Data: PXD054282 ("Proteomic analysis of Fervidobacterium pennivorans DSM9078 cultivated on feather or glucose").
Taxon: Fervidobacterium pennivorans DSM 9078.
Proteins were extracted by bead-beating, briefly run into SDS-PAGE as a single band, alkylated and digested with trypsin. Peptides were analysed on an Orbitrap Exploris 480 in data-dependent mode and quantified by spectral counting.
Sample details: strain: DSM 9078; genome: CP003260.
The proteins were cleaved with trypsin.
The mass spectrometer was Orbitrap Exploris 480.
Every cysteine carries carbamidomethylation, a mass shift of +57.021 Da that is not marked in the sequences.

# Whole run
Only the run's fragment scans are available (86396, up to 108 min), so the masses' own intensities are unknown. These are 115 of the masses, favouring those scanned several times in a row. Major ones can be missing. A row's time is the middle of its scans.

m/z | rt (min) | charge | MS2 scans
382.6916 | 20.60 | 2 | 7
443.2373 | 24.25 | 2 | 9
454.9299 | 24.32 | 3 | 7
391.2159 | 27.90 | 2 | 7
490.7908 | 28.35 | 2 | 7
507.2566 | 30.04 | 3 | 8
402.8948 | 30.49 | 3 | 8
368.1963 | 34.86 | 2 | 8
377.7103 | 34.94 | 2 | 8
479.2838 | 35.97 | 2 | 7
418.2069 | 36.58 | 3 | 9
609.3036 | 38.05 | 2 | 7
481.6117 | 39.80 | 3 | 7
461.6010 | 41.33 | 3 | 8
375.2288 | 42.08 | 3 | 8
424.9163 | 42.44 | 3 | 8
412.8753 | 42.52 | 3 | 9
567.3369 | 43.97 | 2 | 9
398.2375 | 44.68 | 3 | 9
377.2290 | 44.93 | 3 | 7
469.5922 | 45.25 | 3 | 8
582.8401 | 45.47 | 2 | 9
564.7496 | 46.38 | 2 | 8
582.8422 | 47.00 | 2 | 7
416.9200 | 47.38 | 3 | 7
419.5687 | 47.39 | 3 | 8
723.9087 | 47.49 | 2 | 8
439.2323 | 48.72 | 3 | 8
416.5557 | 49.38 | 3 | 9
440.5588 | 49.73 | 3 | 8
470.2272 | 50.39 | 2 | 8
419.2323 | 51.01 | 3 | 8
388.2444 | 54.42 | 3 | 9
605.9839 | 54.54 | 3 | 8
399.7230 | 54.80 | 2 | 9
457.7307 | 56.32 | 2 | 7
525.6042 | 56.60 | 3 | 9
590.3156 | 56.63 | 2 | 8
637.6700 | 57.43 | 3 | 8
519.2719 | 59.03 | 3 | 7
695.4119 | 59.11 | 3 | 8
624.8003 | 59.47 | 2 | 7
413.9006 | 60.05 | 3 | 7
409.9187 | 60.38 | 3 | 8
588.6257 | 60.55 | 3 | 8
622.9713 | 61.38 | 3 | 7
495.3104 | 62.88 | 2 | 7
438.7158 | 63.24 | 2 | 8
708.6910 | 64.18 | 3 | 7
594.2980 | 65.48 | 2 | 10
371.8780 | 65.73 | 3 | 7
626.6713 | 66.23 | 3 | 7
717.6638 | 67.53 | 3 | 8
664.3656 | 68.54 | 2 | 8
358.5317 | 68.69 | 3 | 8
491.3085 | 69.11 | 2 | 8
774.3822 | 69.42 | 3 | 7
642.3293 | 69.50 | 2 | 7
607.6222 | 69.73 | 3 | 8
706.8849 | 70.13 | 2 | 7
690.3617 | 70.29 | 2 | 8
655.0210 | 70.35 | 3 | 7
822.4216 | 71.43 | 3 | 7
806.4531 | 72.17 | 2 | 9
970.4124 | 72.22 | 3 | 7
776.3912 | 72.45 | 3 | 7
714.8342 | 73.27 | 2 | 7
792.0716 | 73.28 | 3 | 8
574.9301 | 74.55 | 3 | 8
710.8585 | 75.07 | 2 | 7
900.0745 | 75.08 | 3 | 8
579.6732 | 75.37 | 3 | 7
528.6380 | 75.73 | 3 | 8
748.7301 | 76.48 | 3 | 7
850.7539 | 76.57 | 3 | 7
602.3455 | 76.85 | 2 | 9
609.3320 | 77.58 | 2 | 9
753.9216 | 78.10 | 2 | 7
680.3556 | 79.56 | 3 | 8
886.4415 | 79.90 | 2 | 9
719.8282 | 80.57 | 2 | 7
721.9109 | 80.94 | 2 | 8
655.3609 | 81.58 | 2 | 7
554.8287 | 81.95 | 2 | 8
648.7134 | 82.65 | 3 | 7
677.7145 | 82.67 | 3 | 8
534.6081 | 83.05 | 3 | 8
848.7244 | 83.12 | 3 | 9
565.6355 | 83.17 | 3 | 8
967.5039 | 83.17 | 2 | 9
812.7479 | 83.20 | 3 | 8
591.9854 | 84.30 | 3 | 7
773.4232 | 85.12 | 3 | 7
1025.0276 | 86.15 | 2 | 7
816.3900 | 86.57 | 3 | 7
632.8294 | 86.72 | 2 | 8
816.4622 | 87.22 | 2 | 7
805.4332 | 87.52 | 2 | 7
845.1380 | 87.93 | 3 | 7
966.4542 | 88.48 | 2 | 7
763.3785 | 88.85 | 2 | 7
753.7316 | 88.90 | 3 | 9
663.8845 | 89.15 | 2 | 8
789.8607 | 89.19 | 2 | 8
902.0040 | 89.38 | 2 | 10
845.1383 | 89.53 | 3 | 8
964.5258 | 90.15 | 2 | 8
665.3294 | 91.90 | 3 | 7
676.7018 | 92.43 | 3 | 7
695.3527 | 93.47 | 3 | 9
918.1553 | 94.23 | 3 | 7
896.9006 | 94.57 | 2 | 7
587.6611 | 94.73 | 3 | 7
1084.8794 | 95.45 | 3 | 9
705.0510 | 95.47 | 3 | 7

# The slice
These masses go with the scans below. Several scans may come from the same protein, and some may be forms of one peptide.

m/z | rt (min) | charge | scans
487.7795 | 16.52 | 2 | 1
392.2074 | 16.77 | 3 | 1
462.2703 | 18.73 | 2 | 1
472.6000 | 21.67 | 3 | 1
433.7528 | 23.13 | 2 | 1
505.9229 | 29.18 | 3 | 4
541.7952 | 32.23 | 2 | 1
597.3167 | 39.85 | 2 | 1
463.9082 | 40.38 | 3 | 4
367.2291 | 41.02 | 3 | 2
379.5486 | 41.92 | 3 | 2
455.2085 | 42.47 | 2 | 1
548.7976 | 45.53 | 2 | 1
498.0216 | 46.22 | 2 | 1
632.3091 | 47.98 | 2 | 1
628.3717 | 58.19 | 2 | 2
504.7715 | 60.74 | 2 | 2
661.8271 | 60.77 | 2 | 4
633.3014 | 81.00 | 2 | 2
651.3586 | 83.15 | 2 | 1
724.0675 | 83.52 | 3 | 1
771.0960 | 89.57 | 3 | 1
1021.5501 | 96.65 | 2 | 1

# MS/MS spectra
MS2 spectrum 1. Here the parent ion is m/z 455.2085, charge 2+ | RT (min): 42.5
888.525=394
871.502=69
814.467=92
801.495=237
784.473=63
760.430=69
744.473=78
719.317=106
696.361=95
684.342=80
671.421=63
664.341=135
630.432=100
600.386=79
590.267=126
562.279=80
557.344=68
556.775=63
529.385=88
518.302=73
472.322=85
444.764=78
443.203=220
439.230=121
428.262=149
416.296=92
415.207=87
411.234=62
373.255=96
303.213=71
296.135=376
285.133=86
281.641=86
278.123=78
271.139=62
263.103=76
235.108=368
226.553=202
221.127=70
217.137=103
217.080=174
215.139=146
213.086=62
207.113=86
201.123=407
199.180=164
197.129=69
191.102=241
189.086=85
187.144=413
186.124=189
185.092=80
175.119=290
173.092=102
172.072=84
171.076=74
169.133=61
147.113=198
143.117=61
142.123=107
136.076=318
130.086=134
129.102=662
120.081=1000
Assigned peaks:
ion	m/z
y_2 +TA	191.102
b_3 +SAH	296.135
b_4 +F	443.203
b_5 +F	590.267
b_6 +E	719.317
y_2-H2O	173.092
b_3-H2O	278.123
a_4	415.207
a_5	562.279
imm F	120.081
Candidate sequences:
* SAHFFETA: good, 90%

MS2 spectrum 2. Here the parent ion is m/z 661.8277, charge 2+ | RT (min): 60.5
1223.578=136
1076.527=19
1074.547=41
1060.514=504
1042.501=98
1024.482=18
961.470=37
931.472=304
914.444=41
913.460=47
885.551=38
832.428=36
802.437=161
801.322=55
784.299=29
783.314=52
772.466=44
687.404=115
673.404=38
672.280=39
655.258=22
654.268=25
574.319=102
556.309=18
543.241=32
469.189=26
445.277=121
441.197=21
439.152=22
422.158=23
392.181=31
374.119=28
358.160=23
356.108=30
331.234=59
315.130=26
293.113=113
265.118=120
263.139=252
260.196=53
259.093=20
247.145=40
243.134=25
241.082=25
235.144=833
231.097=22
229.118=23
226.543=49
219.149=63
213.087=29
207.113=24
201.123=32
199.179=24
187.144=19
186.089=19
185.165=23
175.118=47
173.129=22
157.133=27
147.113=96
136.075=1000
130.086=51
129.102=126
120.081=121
Assigned peaks:
ion	m/z
y_1 +K	147.113
y_2 +L	260.196
y_3 +A	331.234
y_4 +N	445.277
y_5 +E	574.319
y_6 +L	687.404
y_7 +D	802.437
y_8 +E	931.472
y_9 +E	1060.514
y_10 +Y	1223.578
b_2 +VY	263.139
b_3 +E	392.181
y_1-H2O	129.102
y_1-NH3	130.086
y_5-H2O	556.309
y_8-H2O	913.460
y_8-NH3	914.444
y_9-H2O	1042.501
a_2	235.144
internal-NA	186.089
internal-DL-CO	201.123
internal-DL	229.118
internal-EE-CO	231.097
internal-EE-H2O	241.082
internal-LE	243.134
internal-EE	259.093
internal-YE-CO	265.118
internal-YE	293.113
internal-ENA	315.130
internal-EED-H2O	356.108
internal-EDL	358.160
internal-EED	374.119
internal-YEE	422.158
imm Y	136.075
Candidate sequences:
* VYEEDLENALK: firm, 99%

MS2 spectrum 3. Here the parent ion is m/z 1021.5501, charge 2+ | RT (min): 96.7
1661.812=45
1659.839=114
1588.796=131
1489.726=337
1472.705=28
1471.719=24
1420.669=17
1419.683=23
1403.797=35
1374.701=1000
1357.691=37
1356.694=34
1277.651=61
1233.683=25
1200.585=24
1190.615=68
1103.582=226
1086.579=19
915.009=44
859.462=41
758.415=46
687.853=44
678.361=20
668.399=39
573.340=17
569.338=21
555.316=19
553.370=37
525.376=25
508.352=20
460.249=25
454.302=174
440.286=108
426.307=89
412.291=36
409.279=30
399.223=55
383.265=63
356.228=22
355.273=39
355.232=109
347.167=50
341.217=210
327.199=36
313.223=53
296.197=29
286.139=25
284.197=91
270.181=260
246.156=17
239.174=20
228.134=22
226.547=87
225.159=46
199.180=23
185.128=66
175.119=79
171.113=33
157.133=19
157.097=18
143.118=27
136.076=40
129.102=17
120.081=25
Assigned peaks:
ion	m/z
y_1 +R	175.119
y_3 +GD	347.167
y_4 +L	460.249
y_5 +L	573.340
y_8 +GGA	758.415
y_9 +T	859.462
y_11 +PF	1103.582
y_12 +S	1190.615
y_13 +S	1277.651
y_14 +P	1374.701
y_14++	687.853
y_15 +D	1489.726
y_16 +V	1588.796
y_17 +A	1659.839
b_2 +VG	157.097
b_3 +I	270.181
b_4 +I	383.265
b_5 +A	454.302
b_6 +V	553.370
b_7 +D	668.399
y_14-H2O	1356.694
y_15-H2O	1471.719
y_15-NH3	1472.705
a_2	129.102
a_5	426.307
a_6	525.376
internal-GI-CO	143.118
internal-IA-CO	157.133
internal-GI	171.113
internal-IA	185.128
internal-GII	284.197
internal-AVD	286.139
internal-GIIA	355.232
internal-IAVD	399.223
imm F	120.081
y_14-H2O isotope	1357.691
Candidate sequences:
* VGIIAVDPSSPFTGGALLGDR: firm, 99%

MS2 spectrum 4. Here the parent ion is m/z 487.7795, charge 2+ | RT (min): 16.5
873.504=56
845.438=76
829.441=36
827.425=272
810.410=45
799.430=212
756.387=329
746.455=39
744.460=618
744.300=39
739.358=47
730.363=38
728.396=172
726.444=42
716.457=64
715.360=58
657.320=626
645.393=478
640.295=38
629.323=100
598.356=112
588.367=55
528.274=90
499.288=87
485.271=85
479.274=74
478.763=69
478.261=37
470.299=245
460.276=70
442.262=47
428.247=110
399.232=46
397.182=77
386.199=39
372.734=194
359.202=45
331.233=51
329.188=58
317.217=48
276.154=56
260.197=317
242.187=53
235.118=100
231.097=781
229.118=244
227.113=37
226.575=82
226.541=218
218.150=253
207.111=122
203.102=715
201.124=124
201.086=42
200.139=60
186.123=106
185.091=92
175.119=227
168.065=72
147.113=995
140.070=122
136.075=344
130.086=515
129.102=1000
Assigned peaks:
ion	m/z
y_1 +K	147.113
y_2 +L	260.197
y_3 +A	331.233
y_4 +E	460.276
y_5 +K	588.367
y_6 +G	645.393
y_7 +V	744.460
y_7++	372.734
y_8 +E	873.504
b_2 +TE	231.097
b_7	715.360
y_1-H2O	129.102
y_1-NH3	130.086
y_2-H2O	242.187
y_4-H2O	442.262
y_7-H2O	726.444
y_8-H2O++	428.247
a_2	203.102
internal-GK	186.123
internal-EA	201.086
internal-EV-CO	201.124
internal-EV	229.118
Candidate sequences:
* TEVGKEALK: firm, 99%
Apparently also in the isolation window: RLEEEVAK (2+, m/z 487.27): y_2 218.150, y_3 317.217, b_3 399.232, b_4 528.274, b_5 657.320, b_6 756.387, b_7 827.425

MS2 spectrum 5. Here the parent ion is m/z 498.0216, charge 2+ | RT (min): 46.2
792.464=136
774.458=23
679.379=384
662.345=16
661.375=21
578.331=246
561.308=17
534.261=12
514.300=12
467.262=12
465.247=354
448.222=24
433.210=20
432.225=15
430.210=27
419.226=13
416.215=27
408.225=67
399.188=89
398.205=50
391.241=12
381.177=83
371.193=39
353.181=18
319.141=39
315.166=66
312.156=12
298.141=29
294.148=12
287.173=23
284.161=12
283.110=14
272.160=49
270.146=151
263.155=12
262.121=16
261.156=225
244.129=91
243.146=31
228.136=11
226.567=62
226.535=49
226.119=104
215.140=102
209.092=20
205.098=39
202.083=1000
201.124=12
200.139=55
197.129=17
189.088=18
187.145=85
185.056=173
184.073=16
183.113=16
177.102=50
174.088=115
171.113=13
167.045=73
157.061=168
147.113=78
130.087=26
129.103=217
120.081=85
Assigned peaks: none
Candidate sequences: unassigned
Seems to contain ions of: SNITIGFNK (2+, m/z 497.27): y_1 147.113, b_2 202.083, y_2 261.156, b_3 315.166, y_3 408.225, b_4 416.215, y_4 465.247, y_5 578.331, y_6 679.379, y_7 792.464

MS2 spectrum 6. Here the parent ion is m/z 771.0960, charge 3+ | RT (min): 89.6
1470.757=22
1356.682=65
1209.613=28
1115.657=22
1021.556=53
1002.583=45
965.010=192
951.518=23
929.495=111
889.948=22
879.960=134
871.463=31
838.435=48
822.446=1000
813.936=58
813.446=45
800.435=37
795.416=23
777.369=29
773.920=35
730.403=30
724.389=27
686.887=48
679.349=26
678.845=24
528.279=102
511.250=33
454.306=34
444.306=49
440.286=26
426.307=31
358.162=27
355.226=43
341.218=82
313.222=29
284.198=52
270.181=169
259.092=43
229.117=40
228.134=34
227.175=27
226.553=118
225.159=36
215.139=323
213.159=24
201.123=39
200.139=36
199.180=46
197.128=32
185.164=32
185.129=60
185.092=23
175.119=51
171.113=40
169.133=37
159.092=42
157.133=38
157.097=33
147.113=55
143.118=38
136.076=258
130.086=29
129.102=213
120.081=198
Relative to scan 3, this peptide measures about 269.18 Da heavier. Recurring here: that scan's b_2, b_3, b_5 and y_1. Moved by the same mass, divided by the ion's charge: scan 3's y_14++ to 822.446 (y_16++ here).
Assigned peaks:
ion	m/z
y_1 +R	175.119
y_3 +RI	444.306
y_13++	686.887
y_14++ +S	730.403
y_15++ +S	773.920
y_16++ +P	822.446
y_17++ +D	879.960
y_18++ +V	929.495
y_19++ +A	965.010
y_20++ +I	1021.556
b_2 +VG	157.097
b_3 +I	270.181
b_5 +IA	454.306
y_16-H2O++	813.446
y_16-NH3++	813.936
a_2	129.102
a_5	426.307
internal-GI-CO	143.118
internal-IA-CO	157.133
internal-GI	171.113
internal-PS	185.092
internal-IA	185.129
internal-II-CO	199.180
internal-II	227.175
internal-GII	284.198
imm F	120.081
Candidate sequences:
* VGIIAVDPSSPFTGGALLGDRIR: firm, 99%

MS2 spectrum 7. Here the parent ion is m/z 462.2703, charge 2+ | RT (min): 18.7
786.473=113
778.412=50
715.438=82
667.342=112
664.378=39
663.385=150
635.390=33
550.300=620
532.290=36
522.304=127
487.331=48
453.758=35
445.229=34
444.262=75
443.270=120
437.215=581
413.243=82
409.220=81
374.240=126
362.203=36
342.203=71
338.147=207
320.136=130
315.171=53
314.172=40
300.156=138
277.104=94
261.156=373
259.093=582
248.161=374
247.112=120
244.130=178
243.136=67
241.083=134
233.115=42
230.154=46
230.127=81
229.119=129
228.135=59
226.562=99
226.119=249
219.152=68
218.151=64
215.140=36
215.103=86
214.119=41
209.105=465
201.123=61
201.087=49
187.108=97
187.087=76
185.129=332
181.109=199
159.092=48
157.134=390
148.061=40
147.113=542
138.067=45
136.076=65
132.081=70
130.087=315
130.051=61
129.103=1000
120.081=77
Assigned peaks:
ion	m/z
y_1 +K	147.113
y_2 +N	261.156
y_3 +I	374.240
y_6 +EVI	715.438
y_7 +A	786.473
b_2 +HA	209.105
b_3 +E	338.147
b_4 +V	437.215
b_5 +I	550.300
b_6 +I	663.385
y_1-H2O	129.103
y_1-NH3	130.087
y_2-NH3	244.130
b_3-H2O	320.136
b_5-H2O	532.290
a_2	181.109
a_4	409.220
a_5	522.304
a_6	635.390
prec-NH3++	453.758
internal-AE	201.087
internal-EV-CO	201.123
internal-IN	228.135
internal-EV	229.119
internal-AEV	300.156
internal-EVI	342.203
internal-AEVI	413.243
Candidate sequences:
* HAEVIINK: firm, 99%

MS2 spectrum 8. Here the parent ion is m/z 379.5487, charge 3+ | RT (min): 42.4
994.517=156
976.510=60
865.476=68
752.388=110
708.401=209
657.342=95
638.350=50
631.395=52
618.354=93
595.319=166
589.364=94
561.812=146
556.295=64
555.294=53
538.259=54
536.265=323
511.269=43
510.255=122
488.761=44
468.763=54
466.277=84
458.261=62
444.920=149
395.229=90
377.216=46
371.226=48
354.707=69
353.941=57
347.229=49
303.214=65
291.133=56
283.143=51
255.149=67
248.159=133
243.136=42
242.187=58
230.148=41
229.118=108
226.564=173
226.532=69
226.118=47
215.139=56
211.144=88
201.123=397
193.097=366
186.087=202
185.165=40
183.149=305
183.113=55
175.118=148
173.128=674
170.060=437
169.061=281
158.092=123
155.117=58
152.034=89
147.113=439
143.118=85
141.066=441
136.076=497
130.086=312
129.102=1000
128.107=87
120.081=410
Assigned peaks:
ion	m/z
y_1 +K	147.113
y_2 +R	303.214
y_3 +Y	466.277
y_4 +E	595.319
y_5 +L	708.401
y_5++	354.707
y_7++ +DL	468.763
b_2 +TV	201.123
y_1-H2O	129.102
y_1-NH3	130.086
b_2-H2O	183.113
a_2	173.128
imm Y	136.076
Candidate sequences:
* TVDLLEYRK: firm, 99%

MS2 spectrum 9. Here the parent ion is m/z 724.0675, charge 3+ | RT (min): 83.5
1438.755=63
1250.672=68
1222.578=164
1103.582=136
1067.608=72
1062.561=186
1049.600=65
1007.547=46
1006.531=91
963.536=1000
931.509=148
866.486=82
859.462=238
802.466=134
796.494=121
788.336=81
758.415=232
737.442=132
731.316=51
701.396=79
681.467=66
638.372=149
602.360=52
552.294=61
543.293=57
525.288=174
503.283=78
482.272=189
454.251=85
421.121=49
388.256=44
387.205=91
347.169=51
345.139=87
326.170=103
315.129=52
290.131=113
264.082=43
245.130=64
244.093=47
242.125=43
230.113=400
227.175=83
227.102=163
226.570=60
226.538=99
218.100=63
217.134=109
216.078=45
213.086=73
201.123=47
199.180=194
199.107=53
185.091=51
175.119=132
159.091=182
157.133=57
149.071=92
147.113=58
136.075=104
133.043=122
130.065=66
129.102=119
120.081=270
Compared with scan 3, the neutral mass is about 128.10 Da heavier. The peaks in common include scan 3's y_1, y_3, y_8, y_9 and y_11. Shifted by that mass: that scan's b_6 to 681.467 (b_7 here), b_7 to 796.494 (b_8 here).
Assigned peaks:
ion	m/z
y_1 +R	175.119
y_3 +GD	347.169
y_7	701.396
y_8 +G	758.415
y_9 +T	859.462
y_10 +F	1006.531
y_11 +P	1103.582
y_11++	552.294
b_7	681.467
b_8 +D	796.494
b_11 +PSS	1067.608
y_11-H2O++	543.293
b_11-H2O	1049.600
imm F	120.081
Candidate sequences:
* KVGIIAVDPSSPFTGGALLGDR: good, 90%
Apparently also in the isolation window: LLCMESLVDLQK (2+, m/z 724.88): y_1 147.113, b_2 227.175, b_3 387.205, y_3 388.256, y_4 503.283, y_7 802.466, y_8 931.509, y_10 1222.578

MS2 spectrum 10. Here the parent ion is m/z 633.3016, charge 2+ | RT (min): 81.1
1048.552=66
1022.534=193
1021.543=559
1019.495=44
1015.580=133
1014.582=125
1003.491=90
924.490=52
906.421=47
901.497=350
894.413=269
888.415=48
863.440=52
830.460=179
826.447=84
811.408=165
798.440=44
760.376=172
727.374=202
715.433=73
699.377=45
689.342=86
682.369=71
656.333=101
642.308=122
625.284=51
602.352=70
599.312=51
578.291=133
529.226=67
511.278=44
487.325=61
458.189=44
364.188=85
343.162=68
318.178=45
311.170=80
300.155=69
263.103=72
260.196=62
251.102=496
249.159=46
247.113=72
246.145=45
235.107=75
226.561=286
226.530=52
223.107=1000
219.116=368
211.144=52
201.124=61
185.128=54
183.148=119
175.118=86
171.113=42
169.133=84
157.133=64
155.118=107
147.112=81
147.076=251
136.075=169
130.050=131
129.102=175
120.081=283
Assigned peaks: none
Candidate sequences: none found
Seems to contain ions of: SYIADIDNIIK (2+, m/z 632.85): y_1 147.112, b_2 251.102, y_2 260.196, b_3 364.188, y_4 487.325, y_5 602.352, y_6 715.433, y_7 830.460, y_8 901.497, y_9 1014.582

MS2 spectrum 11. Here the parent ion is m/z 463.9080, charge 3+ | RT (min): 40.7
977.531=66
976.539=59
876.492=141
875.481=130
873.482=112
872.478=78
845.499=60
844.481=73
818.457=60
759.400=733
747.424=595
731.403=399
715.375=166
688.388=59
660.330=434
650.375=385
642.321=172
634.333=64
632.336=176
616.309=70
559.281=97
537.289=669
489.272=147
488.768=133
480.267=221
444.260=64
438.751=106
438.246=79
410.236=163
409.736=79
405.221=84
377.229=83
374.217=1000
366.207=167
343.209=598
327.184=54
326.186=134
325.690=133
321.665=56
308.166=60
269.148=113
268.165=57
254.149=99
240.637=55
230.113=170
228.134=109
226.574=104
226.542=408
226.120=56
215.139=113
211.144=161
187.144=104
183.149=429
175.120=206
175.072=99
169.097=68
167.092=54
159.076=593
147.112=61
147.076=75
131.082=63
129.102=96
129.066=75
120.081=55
Assigned peaks: none
Candidate sequences: none found

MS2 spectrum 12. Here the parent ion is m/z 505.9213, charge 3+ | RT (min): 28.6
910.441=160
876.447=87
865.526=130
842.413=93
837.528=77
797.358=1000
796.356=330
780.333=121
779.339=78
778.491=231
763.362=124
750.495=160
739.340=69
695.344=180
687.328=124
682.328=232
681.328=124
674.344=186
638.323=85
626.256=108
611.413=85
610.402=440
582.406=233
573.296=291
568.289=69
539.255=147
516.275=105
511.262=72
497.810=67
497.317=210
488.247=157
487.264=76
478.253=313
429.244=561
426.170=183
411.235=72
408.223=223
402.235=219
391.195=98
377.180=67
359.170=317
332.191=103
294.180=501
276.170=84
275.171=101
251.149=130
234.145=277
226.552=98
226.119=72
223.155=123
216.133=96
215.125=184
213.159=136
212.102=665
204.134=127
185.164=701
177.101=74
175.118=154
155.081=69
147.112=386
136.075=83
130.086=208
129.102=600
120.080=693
Assigned peaks:
ion	m/z
y_1 +K	147.112
y_2 +G	204.134
y_3 +A	275.171
y_4 +G	332.191
y_5 +P	429.244
y_5++	215.125
y_6 +S	516.275
y_7 +G	573.296
y_8 +T	674.344
b_4	426.170
b_5 +I	539.255
b_6 +V	638.323
b_7 +G	695.344
b_8 +F	842.413
y_1-H2O	129.102
y_1-NH3	130.086
a_5	511.262
internal-PGA	226.119
imm F	120.080
Candidate sequences:
* NSSHIVGFTGSPGAGK: firm, 99%
Apparently also in the isolation window: RIINIPASK (2+, m/z 506.32): y_2 234.145, y_4 402.235, b_4 497.317, b_5 610.402, b_7 778.491, b_8 865.526

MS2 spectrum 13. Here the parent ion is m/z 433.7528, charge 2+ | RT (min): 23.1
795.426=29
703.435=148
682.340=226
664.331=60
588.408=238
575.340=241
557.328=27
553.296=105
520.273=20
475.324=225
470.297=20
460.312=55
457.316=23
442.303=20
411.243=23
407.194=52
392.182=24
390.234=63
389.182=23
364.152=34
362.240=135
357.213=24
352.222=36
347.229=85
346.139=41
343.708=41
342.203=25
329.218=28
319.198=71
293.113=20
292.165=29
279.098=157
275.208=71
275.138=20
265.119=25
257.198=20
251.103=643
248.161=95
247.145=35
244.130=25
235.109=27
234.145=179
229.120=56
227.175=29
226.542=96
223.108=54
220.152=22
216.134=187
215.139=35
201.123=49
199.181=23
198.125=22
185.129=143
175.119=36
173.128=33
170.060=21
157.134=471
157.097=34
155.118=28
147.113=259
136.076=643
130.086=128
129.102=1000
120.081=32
Assigned peaks:
ion	m/z
y_1 +K	147.113
y_2 +S	234.145
y_3 +L	347.229
y_4 +I	460.312
y_5 +D	575.340
y_6 +K	703.435
y_6++	352.222
b_2 +YK	292.165
b_3 +D	407.194
b_4 +I	520.273
y_1-H2O	129.102
y_1-NH3	130.086
y_2-H2O	216.134
y_3-H2O	329.218
y_4-H2O	442.303
y_5-H2O	557.328
y_6-NH3++	343.708
b_2-NH3	275.138
b_3-H2O	389.182
internal-DIL	342.203
internal-KDI	357.213
internal-KDIL	470.297
imm Y	136.076
Candidate sequences:
* YKDILSK: good, 95%
Apparently also in the isolation window: ALEYAATK (2+, m/z 433.73): b_2 185.129, y_2 248.161, y_3 319.198, y_4 390.234, y_5 553.296, y_6 682.340, y_7 795.426

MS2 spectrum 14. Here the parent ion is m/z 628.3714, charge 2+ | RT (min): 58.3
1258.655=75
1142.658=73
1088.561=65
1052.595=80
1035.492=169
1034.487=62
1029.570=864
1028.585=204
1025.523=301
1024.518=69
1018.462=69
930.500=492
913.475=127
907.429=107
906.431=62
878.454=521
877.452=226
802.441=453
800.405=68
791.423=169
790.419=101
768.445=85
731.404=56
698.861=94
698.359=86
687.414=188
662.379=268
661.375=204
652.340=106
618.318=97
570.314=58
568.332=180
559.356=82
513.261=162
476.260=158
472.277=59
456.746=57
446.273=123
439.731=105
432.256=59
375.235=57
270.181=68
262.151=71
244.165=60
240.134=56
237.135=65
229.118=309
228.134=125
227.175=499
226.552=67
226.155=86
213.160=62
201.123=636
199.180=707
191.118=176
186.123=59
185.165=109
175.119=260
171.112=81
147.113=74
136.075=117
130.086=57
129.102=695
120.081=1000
Assigned peaks:
ion	m/z
y_1 +R	175.119
y_2 +S	262.151
y_3 +L	375.235
y_4 +A	446.273
y_5 +L	559.356
y_6 +Q	687.414
y_7 +D	802.441
y_8 +Q	930.500
y_9 +V	1029.570
y_10 +I	1142.658
b_2 +II	227.175
y_8-NH3	913.475
y_8-H2O++	456.746
a_2	199.180
Candidate sequences:
* IIVQDQLALSR: firm, 99%

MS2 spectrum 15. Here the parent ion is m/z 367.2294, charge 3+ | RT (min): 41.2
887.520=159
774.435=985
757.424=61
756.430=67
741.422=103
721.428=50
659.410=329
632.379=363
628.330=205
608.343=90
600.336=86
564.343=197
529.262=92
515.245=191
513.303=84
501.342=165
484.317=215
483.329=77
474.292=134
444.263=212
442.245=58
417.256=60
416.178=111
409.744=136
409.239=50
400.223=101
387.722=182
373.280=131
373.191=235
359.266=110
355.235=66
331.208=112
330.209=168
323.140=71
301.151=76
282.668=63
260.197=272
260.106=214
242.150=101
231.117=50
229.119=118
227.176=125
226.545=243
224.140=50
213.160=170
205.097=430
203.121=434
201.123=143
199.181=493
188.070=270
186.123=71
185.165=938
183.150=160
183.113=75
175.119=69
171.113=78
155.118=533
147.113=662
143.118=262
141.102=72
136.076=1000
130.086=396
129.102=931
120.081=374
Assigned peaks:
ion	m/z
y_1 +K	147.113
y_2 +L	260.197
y_3 +V	359.266
y_4 +D	474.292
y_6 +GK	659.410
y_6++	330.209
y_7 +D	774.435
y_7++	387.722
y_8 +I	887.520
y_8++	444.263
b_2 +VI	213.160
y_1-H2O	129.102
y_1-NH3	130.086
y_7-H2O	756.430
a_2	185.165
internal-DGK	301.151
internal-DGKD	416.178
Candidate sequences:
* VIIDGKDVLK: firm, 99%

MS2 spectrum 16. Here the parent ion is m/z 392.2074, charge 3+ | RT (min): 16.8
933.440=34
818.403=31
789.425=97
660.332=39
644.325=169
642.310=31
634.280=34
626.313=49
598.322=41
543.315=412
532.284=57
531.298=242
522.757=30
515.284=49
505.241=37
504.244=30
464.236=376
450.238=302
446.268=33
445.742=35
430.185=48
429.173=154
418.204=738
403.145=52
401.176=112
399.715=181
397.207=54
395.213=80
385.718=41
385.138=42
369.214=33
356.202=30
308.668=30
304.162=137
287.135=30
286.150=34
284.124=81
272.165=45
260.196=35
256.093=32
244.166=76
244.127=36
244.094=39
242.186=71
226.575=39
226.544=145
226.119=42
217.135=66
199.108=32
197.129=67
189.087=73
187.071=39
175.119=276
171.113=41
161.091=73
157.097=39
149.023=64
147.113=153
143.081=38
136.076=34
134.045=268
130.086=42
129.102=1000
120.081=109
Assigned peaks:
ion	m/z
y_1 +R	175.119
y_2 +E	304.162
y_3 +N	418.204
y_5 +EI	660.332
y_7 +TG	818.403
b_2 +LK	242.186
b_5 +DTG	515.284
b_6 +E	644.325
y_2-H2O	286.150
y_2-NH3	287.135
y_3-NH3	401.176
y_9-NH3++	522.757
b_6-H2O	626.313
internal-DTGE	403.145
Candidate sequences:
* LKDTGEINER: firm, 99%

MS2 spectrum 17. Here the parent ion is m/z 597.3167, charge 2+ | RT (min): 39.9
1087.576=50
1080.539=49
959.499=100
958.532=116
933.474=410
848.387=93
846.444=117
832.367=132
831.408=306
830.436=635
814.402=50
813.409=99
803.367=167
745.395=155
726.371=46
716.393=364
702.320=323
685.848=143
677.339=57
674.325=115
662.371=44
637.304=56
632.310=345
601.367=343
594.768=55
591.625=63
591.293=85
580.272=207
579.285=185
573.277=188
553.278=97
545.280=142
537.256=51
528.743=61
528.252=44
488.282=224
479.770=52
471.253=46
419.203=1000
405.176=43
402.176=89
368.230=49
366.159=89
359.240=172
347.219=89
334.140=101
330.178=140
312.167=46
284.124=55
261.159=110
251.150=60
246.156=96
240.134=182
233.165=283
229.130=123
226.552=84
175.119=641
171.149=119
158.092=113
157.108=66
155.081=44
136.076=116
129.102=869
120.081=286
Assigned peaks:
ion	m/z
y_1 +R	175.119
y_5	545.280
y_6 +S	632.310
y_7 +L	745.395
y_8 +T	846.444
y_9 +S	933.474
y_10 +F	1080.539
b_2 +LF	261.159
y_1-H2O	157.108
y_1-NH3	158.092
y_5-NH3	528.252
b_3-H2O	330.178
a_2	233.165
imm F	120.081
Candidate sequences:
* LFSTLSGGQQR: fair, 65%
* IFSTLSGGQQR: speculative, 30%

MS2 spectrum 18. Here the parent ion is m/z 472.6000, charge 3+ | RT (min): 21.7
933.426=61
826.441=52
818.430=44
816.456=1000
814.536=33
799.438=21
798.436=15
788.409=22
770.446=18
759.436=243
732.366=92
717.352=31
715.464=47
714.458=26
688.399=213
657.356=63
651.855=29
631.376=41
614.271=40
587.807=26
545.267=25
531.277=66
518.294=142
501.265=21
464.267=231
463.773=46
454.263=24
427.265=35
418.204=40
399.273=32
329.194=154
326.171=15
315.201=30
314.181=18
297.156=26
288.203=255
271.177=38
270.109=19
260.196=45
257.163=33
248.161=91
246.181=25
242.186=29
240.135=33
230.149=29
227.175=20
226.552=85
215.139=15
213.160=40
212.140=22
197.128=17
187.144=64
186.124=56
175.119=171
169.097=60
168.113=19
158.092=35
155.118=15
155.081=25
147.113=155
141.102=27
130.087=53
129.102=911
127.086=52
Against scan 16, the neutral mass is about 241.18 Da heavier. Shared peaks include that scan's b_2, y_1 and y_3.
Assigned peaks:
ion	m/z
y_1 +R	175.119
y_3 +NE	418.204
y_6 +GEI	717.352
y_8 +DT	933.426
y_10++ +LK	587.807
y_11++ +K	651.855
b_2 +IK	242.186
y_1-NH3	158.092
Candidate sequences:
* IKLKDTGEINER: good, 90%

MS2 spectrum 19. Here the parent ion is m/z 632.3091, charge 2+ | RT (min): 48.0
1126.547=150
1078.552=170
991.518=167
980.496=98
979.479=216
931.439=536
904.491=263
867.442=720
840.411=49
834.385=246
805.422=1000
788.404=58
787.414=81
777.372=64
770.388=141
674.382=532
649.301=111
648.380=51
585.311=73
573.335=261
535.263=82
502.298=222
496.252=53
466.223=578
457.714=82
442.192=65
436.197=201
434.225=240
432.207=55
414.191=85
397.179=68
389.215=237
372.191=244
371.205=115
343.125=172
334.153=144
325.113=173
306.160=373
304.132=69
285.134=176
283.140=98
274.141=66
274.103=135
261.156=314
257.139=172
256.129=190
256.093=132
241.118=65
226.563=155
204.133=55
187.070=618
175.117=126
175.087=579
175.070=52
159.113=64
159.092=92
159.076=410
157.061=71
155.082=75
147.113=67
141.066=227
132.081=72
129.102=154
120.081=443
Assigned peaks:
ion	m/z
y_1 +R	175.117
y_5	648.380
y_8 +TDD	979.479
y_9 +F	1126.547
b_2 +HF	285.134
a_2	257.139
imm F	120.081
Candidate sequences:
* HFTDDNVFIR: good, 90%
Apparently also in the isolation window: GESSVMTALQGGK (2+, m/z 632.81): y_1 147.113, b_2 187.070, y_2 204.133, y_3 261.156, b_3 274.103, y_4 389.215, y_5 502.298, y_6 573.335, y_7 674.382, y_8 805.422, y_9 904.491, y_10 991.518, y_11 1078.552

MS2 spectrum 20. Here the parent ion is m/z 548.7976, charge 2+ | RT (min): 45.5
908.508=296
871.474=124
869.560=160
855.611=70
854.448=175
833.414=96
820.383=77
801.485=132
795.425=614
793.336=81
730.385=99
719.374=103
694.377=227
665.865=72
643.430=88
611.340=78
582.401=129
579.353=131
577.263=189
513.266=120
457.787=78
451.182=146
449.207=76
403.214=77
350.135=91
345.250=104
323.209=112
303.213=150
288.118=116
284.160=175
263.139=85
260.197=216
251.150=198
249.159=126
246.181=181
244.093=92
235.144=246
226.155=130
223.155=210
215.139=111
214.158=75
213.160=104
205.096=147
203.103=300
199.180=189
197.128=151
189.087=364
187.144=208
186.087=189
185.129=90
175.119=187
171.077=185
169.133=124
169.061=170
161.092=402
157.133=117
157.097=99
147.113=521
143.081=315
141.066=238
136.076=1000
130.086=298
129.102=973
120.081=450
Assigned peaks:
ion	m/z
y_1 +K	147.113
y_2 +V	246.181
y_3 +V	345.250
y_5 +AY	579.353
y_6 +D	694.377
y_7 +T	795.425
y_8 +L	908.508
b_2 +ST	189.087
y_1-H2O	129.102
y_1-NH3	130.086
b_2-H2O	171.077
b_3-H2O	284.160
a_2	161.092
internal-TDA	288.118
internal-DAY	350.135
internal-TDAY	451.182
imm Y	136.076
Candidate sequences:
* STLTDAYVVK: firm, 99%

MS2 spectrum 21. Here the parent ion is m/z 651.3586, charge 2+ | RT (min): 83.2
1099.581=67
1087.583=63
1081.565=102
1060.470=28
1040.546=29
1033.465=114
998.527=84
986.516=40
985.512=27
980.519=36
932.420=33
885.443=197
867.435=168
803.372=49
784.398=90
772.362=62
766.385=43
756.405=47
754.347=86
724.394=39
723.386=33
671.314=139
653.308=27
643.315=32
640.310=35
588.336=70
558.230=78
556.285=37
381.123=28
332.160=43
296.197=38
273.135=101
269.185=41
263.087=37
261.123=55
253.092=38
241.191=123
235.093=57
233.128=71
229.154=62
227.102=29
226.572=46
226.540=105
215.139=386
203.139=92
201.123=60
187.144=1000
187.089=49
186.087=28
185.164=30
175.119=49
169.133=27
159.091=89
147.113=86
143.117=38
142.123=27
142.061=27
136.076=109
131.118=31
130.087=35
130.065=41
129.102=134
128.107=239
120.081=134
Assigned peaks:
ion	m/z
y_2 +LA	203.139
y_10	1087.583
b_2 +TI	215.139
b_8	885.443
b_9 +I	998.527
b_10 +T	1099.581
b_8-H2O	867.435
b_9-H2O	980.519
b_10-H2O	1081.565
a_2	187.144
internal-HD	253.092
imm F	120.081
Candidate sequences:
* TIIGTFHDITLA: tentative, 50%

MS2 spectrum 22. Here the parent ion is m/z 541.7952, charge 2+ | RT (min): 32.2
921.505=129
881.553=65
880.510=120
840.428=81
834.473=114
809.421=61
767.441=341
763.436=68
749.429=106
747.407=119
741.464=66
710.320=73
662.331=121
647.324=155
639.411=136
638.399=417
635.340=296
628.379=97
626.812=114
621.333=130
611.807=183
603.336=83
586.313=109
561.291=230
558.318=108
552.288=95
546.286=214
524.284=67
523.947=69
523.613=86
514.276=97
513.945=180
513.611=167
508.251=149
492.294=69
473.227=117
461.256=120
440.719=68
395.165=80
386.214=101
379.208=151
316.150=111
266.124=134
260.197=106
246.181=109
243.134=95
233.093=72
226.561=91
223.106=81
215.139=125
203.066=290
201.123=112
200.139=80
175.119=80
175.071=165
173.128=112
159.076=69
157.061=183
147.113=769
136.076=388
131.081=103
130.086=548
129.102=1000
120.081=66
Assigned peaks:
ion	m/z
y_1 +K	147.113
y_2 +L	260.197
y_6	638.399
y_7 +E	767.441
b_2 +SD	203.066
b_3 +L	316.150
y_1-H2O	129.102
y_1-NH3	130.086
y_7-H2O	749.429
a_2	175.071
internal-GAH	266.124
internal-GAHI	379.208
internal-EGAH	395.165
Candidate sequences:
* SDLEGAHILK: firm, 99%

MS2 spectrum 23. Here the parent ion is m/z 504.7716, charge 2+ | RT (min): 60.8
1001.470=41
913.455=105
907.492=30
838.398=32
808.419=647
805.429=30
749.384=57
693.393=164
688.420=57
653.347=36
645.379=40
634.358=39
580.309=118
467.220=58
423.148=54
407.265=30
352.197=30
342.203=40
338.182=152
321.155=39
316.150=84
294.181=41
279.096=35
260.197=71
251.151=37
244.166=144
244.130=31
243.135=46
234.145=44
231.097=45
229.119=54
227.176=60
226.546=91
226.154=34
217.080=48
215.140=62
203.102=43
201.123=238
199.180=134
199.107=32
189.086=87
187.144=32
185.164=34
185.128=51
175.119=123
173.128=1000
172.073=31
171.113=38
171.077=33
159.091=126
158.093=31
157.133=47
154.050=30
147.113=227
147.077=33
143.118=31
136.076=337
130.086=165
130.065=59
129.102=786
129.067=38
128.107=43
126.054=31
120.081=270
Compared with scan 8, this peptide measures about 128.10 Da lighter. Shared peaks include scan 8's b_2. Shifted by that mass: that scan's y_2 to 175.119 (y_1 here), y_3 to 338.182 (y_2 here), y_4 to 467.220 (y_3 here), y_5 to 580.309 (y_4 here).
Assigned peaks:
ion	m/z
y_1 +R	175.119
y_2 +Y	338.182
y_3 +E	467.220
y_4 +L	580.309
y_5 +L	693.393
y_6 +D	808.419
y_7 +V	907.492
b_2 +TV	201.123
b_3 +D	316.150
y_1-NH3	158.093
y_2-NH3	321.155
b_6-H2O	653.347
a_2	173.128
internal-LL-CO	199.180
internal-LE-CO	215.140
internal-LL	227.176
internal-DL	229.119
internal-LE	243.135
internal-DLL	342.203
imm Y	136.076
Candidate sequences:
* TVDLLEYR: firm, 99%

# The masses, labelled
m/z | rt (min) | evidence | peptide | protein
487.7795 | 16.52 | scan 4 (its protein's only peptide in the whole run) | TEVGKEALK | Cyclic nucleotide-binding protein (H9UDU4) (rests on one peptide)
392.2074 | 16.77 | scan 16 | LKDTGEINER | LAO/AO transport system ATPase (H9UDT0)
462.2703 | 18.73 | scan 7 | HAEVIINK | LAO/AO transport system ATPase (H9UDT0)
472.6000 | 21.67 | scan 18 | IKLKDTGEINER | LAO/AO transport system ATPase (H9UDT0)
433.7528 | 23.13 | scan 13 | YKDILSK | LAO/AO transport system ATPase (H9UDT0)
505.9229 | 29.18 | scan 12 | NSSHIVGFTGSPGAGK | LAO/AO transport system ATPase (H9UDT0)
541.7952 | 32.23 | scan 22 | SDLEGAHILK | LAO/AO transport system ATPase (H9UDT0)
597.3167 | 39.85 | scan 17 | LFSTLSGGQQR (I or L uncertain) | ABC-type cobalamin/Fe3+-siderophore transport system, ATPase component (H9UD52)
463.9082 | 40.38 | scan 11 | not assigned | -
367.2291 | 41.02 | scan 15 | VIIDGKDVLK | ABC-type cobalamin/Fe3+-siderophore transport system, ATPase component (H9UD52)
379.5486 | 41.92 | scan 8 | TVDLLEYRK | ABC-type cobalamin/Fe3+-siderophore transport system, ATPase component (H9UD52)
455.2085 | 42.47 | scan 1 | SAHFFETA | ABC-type cobalamin/Fe3+-siderophore transport system, ATPase component (H9UD52)
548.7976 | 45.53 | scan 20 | STLTDAYVVK | LAO/AO transport system ATPase (H9UDT0)
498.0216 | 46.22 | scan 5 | not assigned | -
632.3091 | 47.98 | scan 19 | HFTDDNVFIR | LAO/AO transport system ATPase (H9UDT0)
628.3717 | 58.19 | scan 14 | IIVQDQLALSR | LAO/AO transport system ATPase (H9UDT0)
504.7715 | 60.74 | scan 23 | TVDLLEYR | ABC-type cobalamin/Fe3+-siderophore transport system, ATPase component (H9UD52)
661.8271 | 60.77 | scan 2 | VYEEDLENALK | ABC-type cobalamin/Fe3+-siderophore transport system, ATPase component (H9UD52)
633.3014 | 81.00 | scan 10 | not assigned | -
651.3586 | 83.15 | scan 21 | TIIGTFHDITLA (uncertain) | ABC-type cobalamin/Fe3+-siderophore transport system, ATPase component (H9UD52), if the peptide is right
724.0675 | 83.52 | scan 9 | KVGIIAVDPSSPFTGGALLGDR | LAO/AO transport system ATPase (H9UDT0)
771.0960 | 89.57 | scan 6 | VGIIAVDPSSPFTGGALLGDRIR | LAO/AO transport system ATPase (H9UDT0)
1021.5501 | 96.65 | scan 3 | VGIIAVDPSSPFTGGALLGDR | LAO/AO transport system ATPase (H9UDT0)

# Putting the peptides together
- Scans 1, 2, 8, 15, 17 and 23: 6 peptides of ABC-type cobalamin/Fe3+-siderophore transport system, ATPase component (Ferpe_1369, H9UD52). These scans cover residues 67-76, 113-140 and 142-152 of its 261 residues. Scan 21 may belong here too.
- Scans 3, 6, 7, 9, 12, 13, 14, 16, 18, 19, 20 and 22: 12 peptides of LAO/AO transport system ATPase (Ferpe_1614, H9UDT0). These scans cover residues 23-33, 52-84, 91-114, 118-127, 209-218, 257-268 and 276-283 of its 322 residues.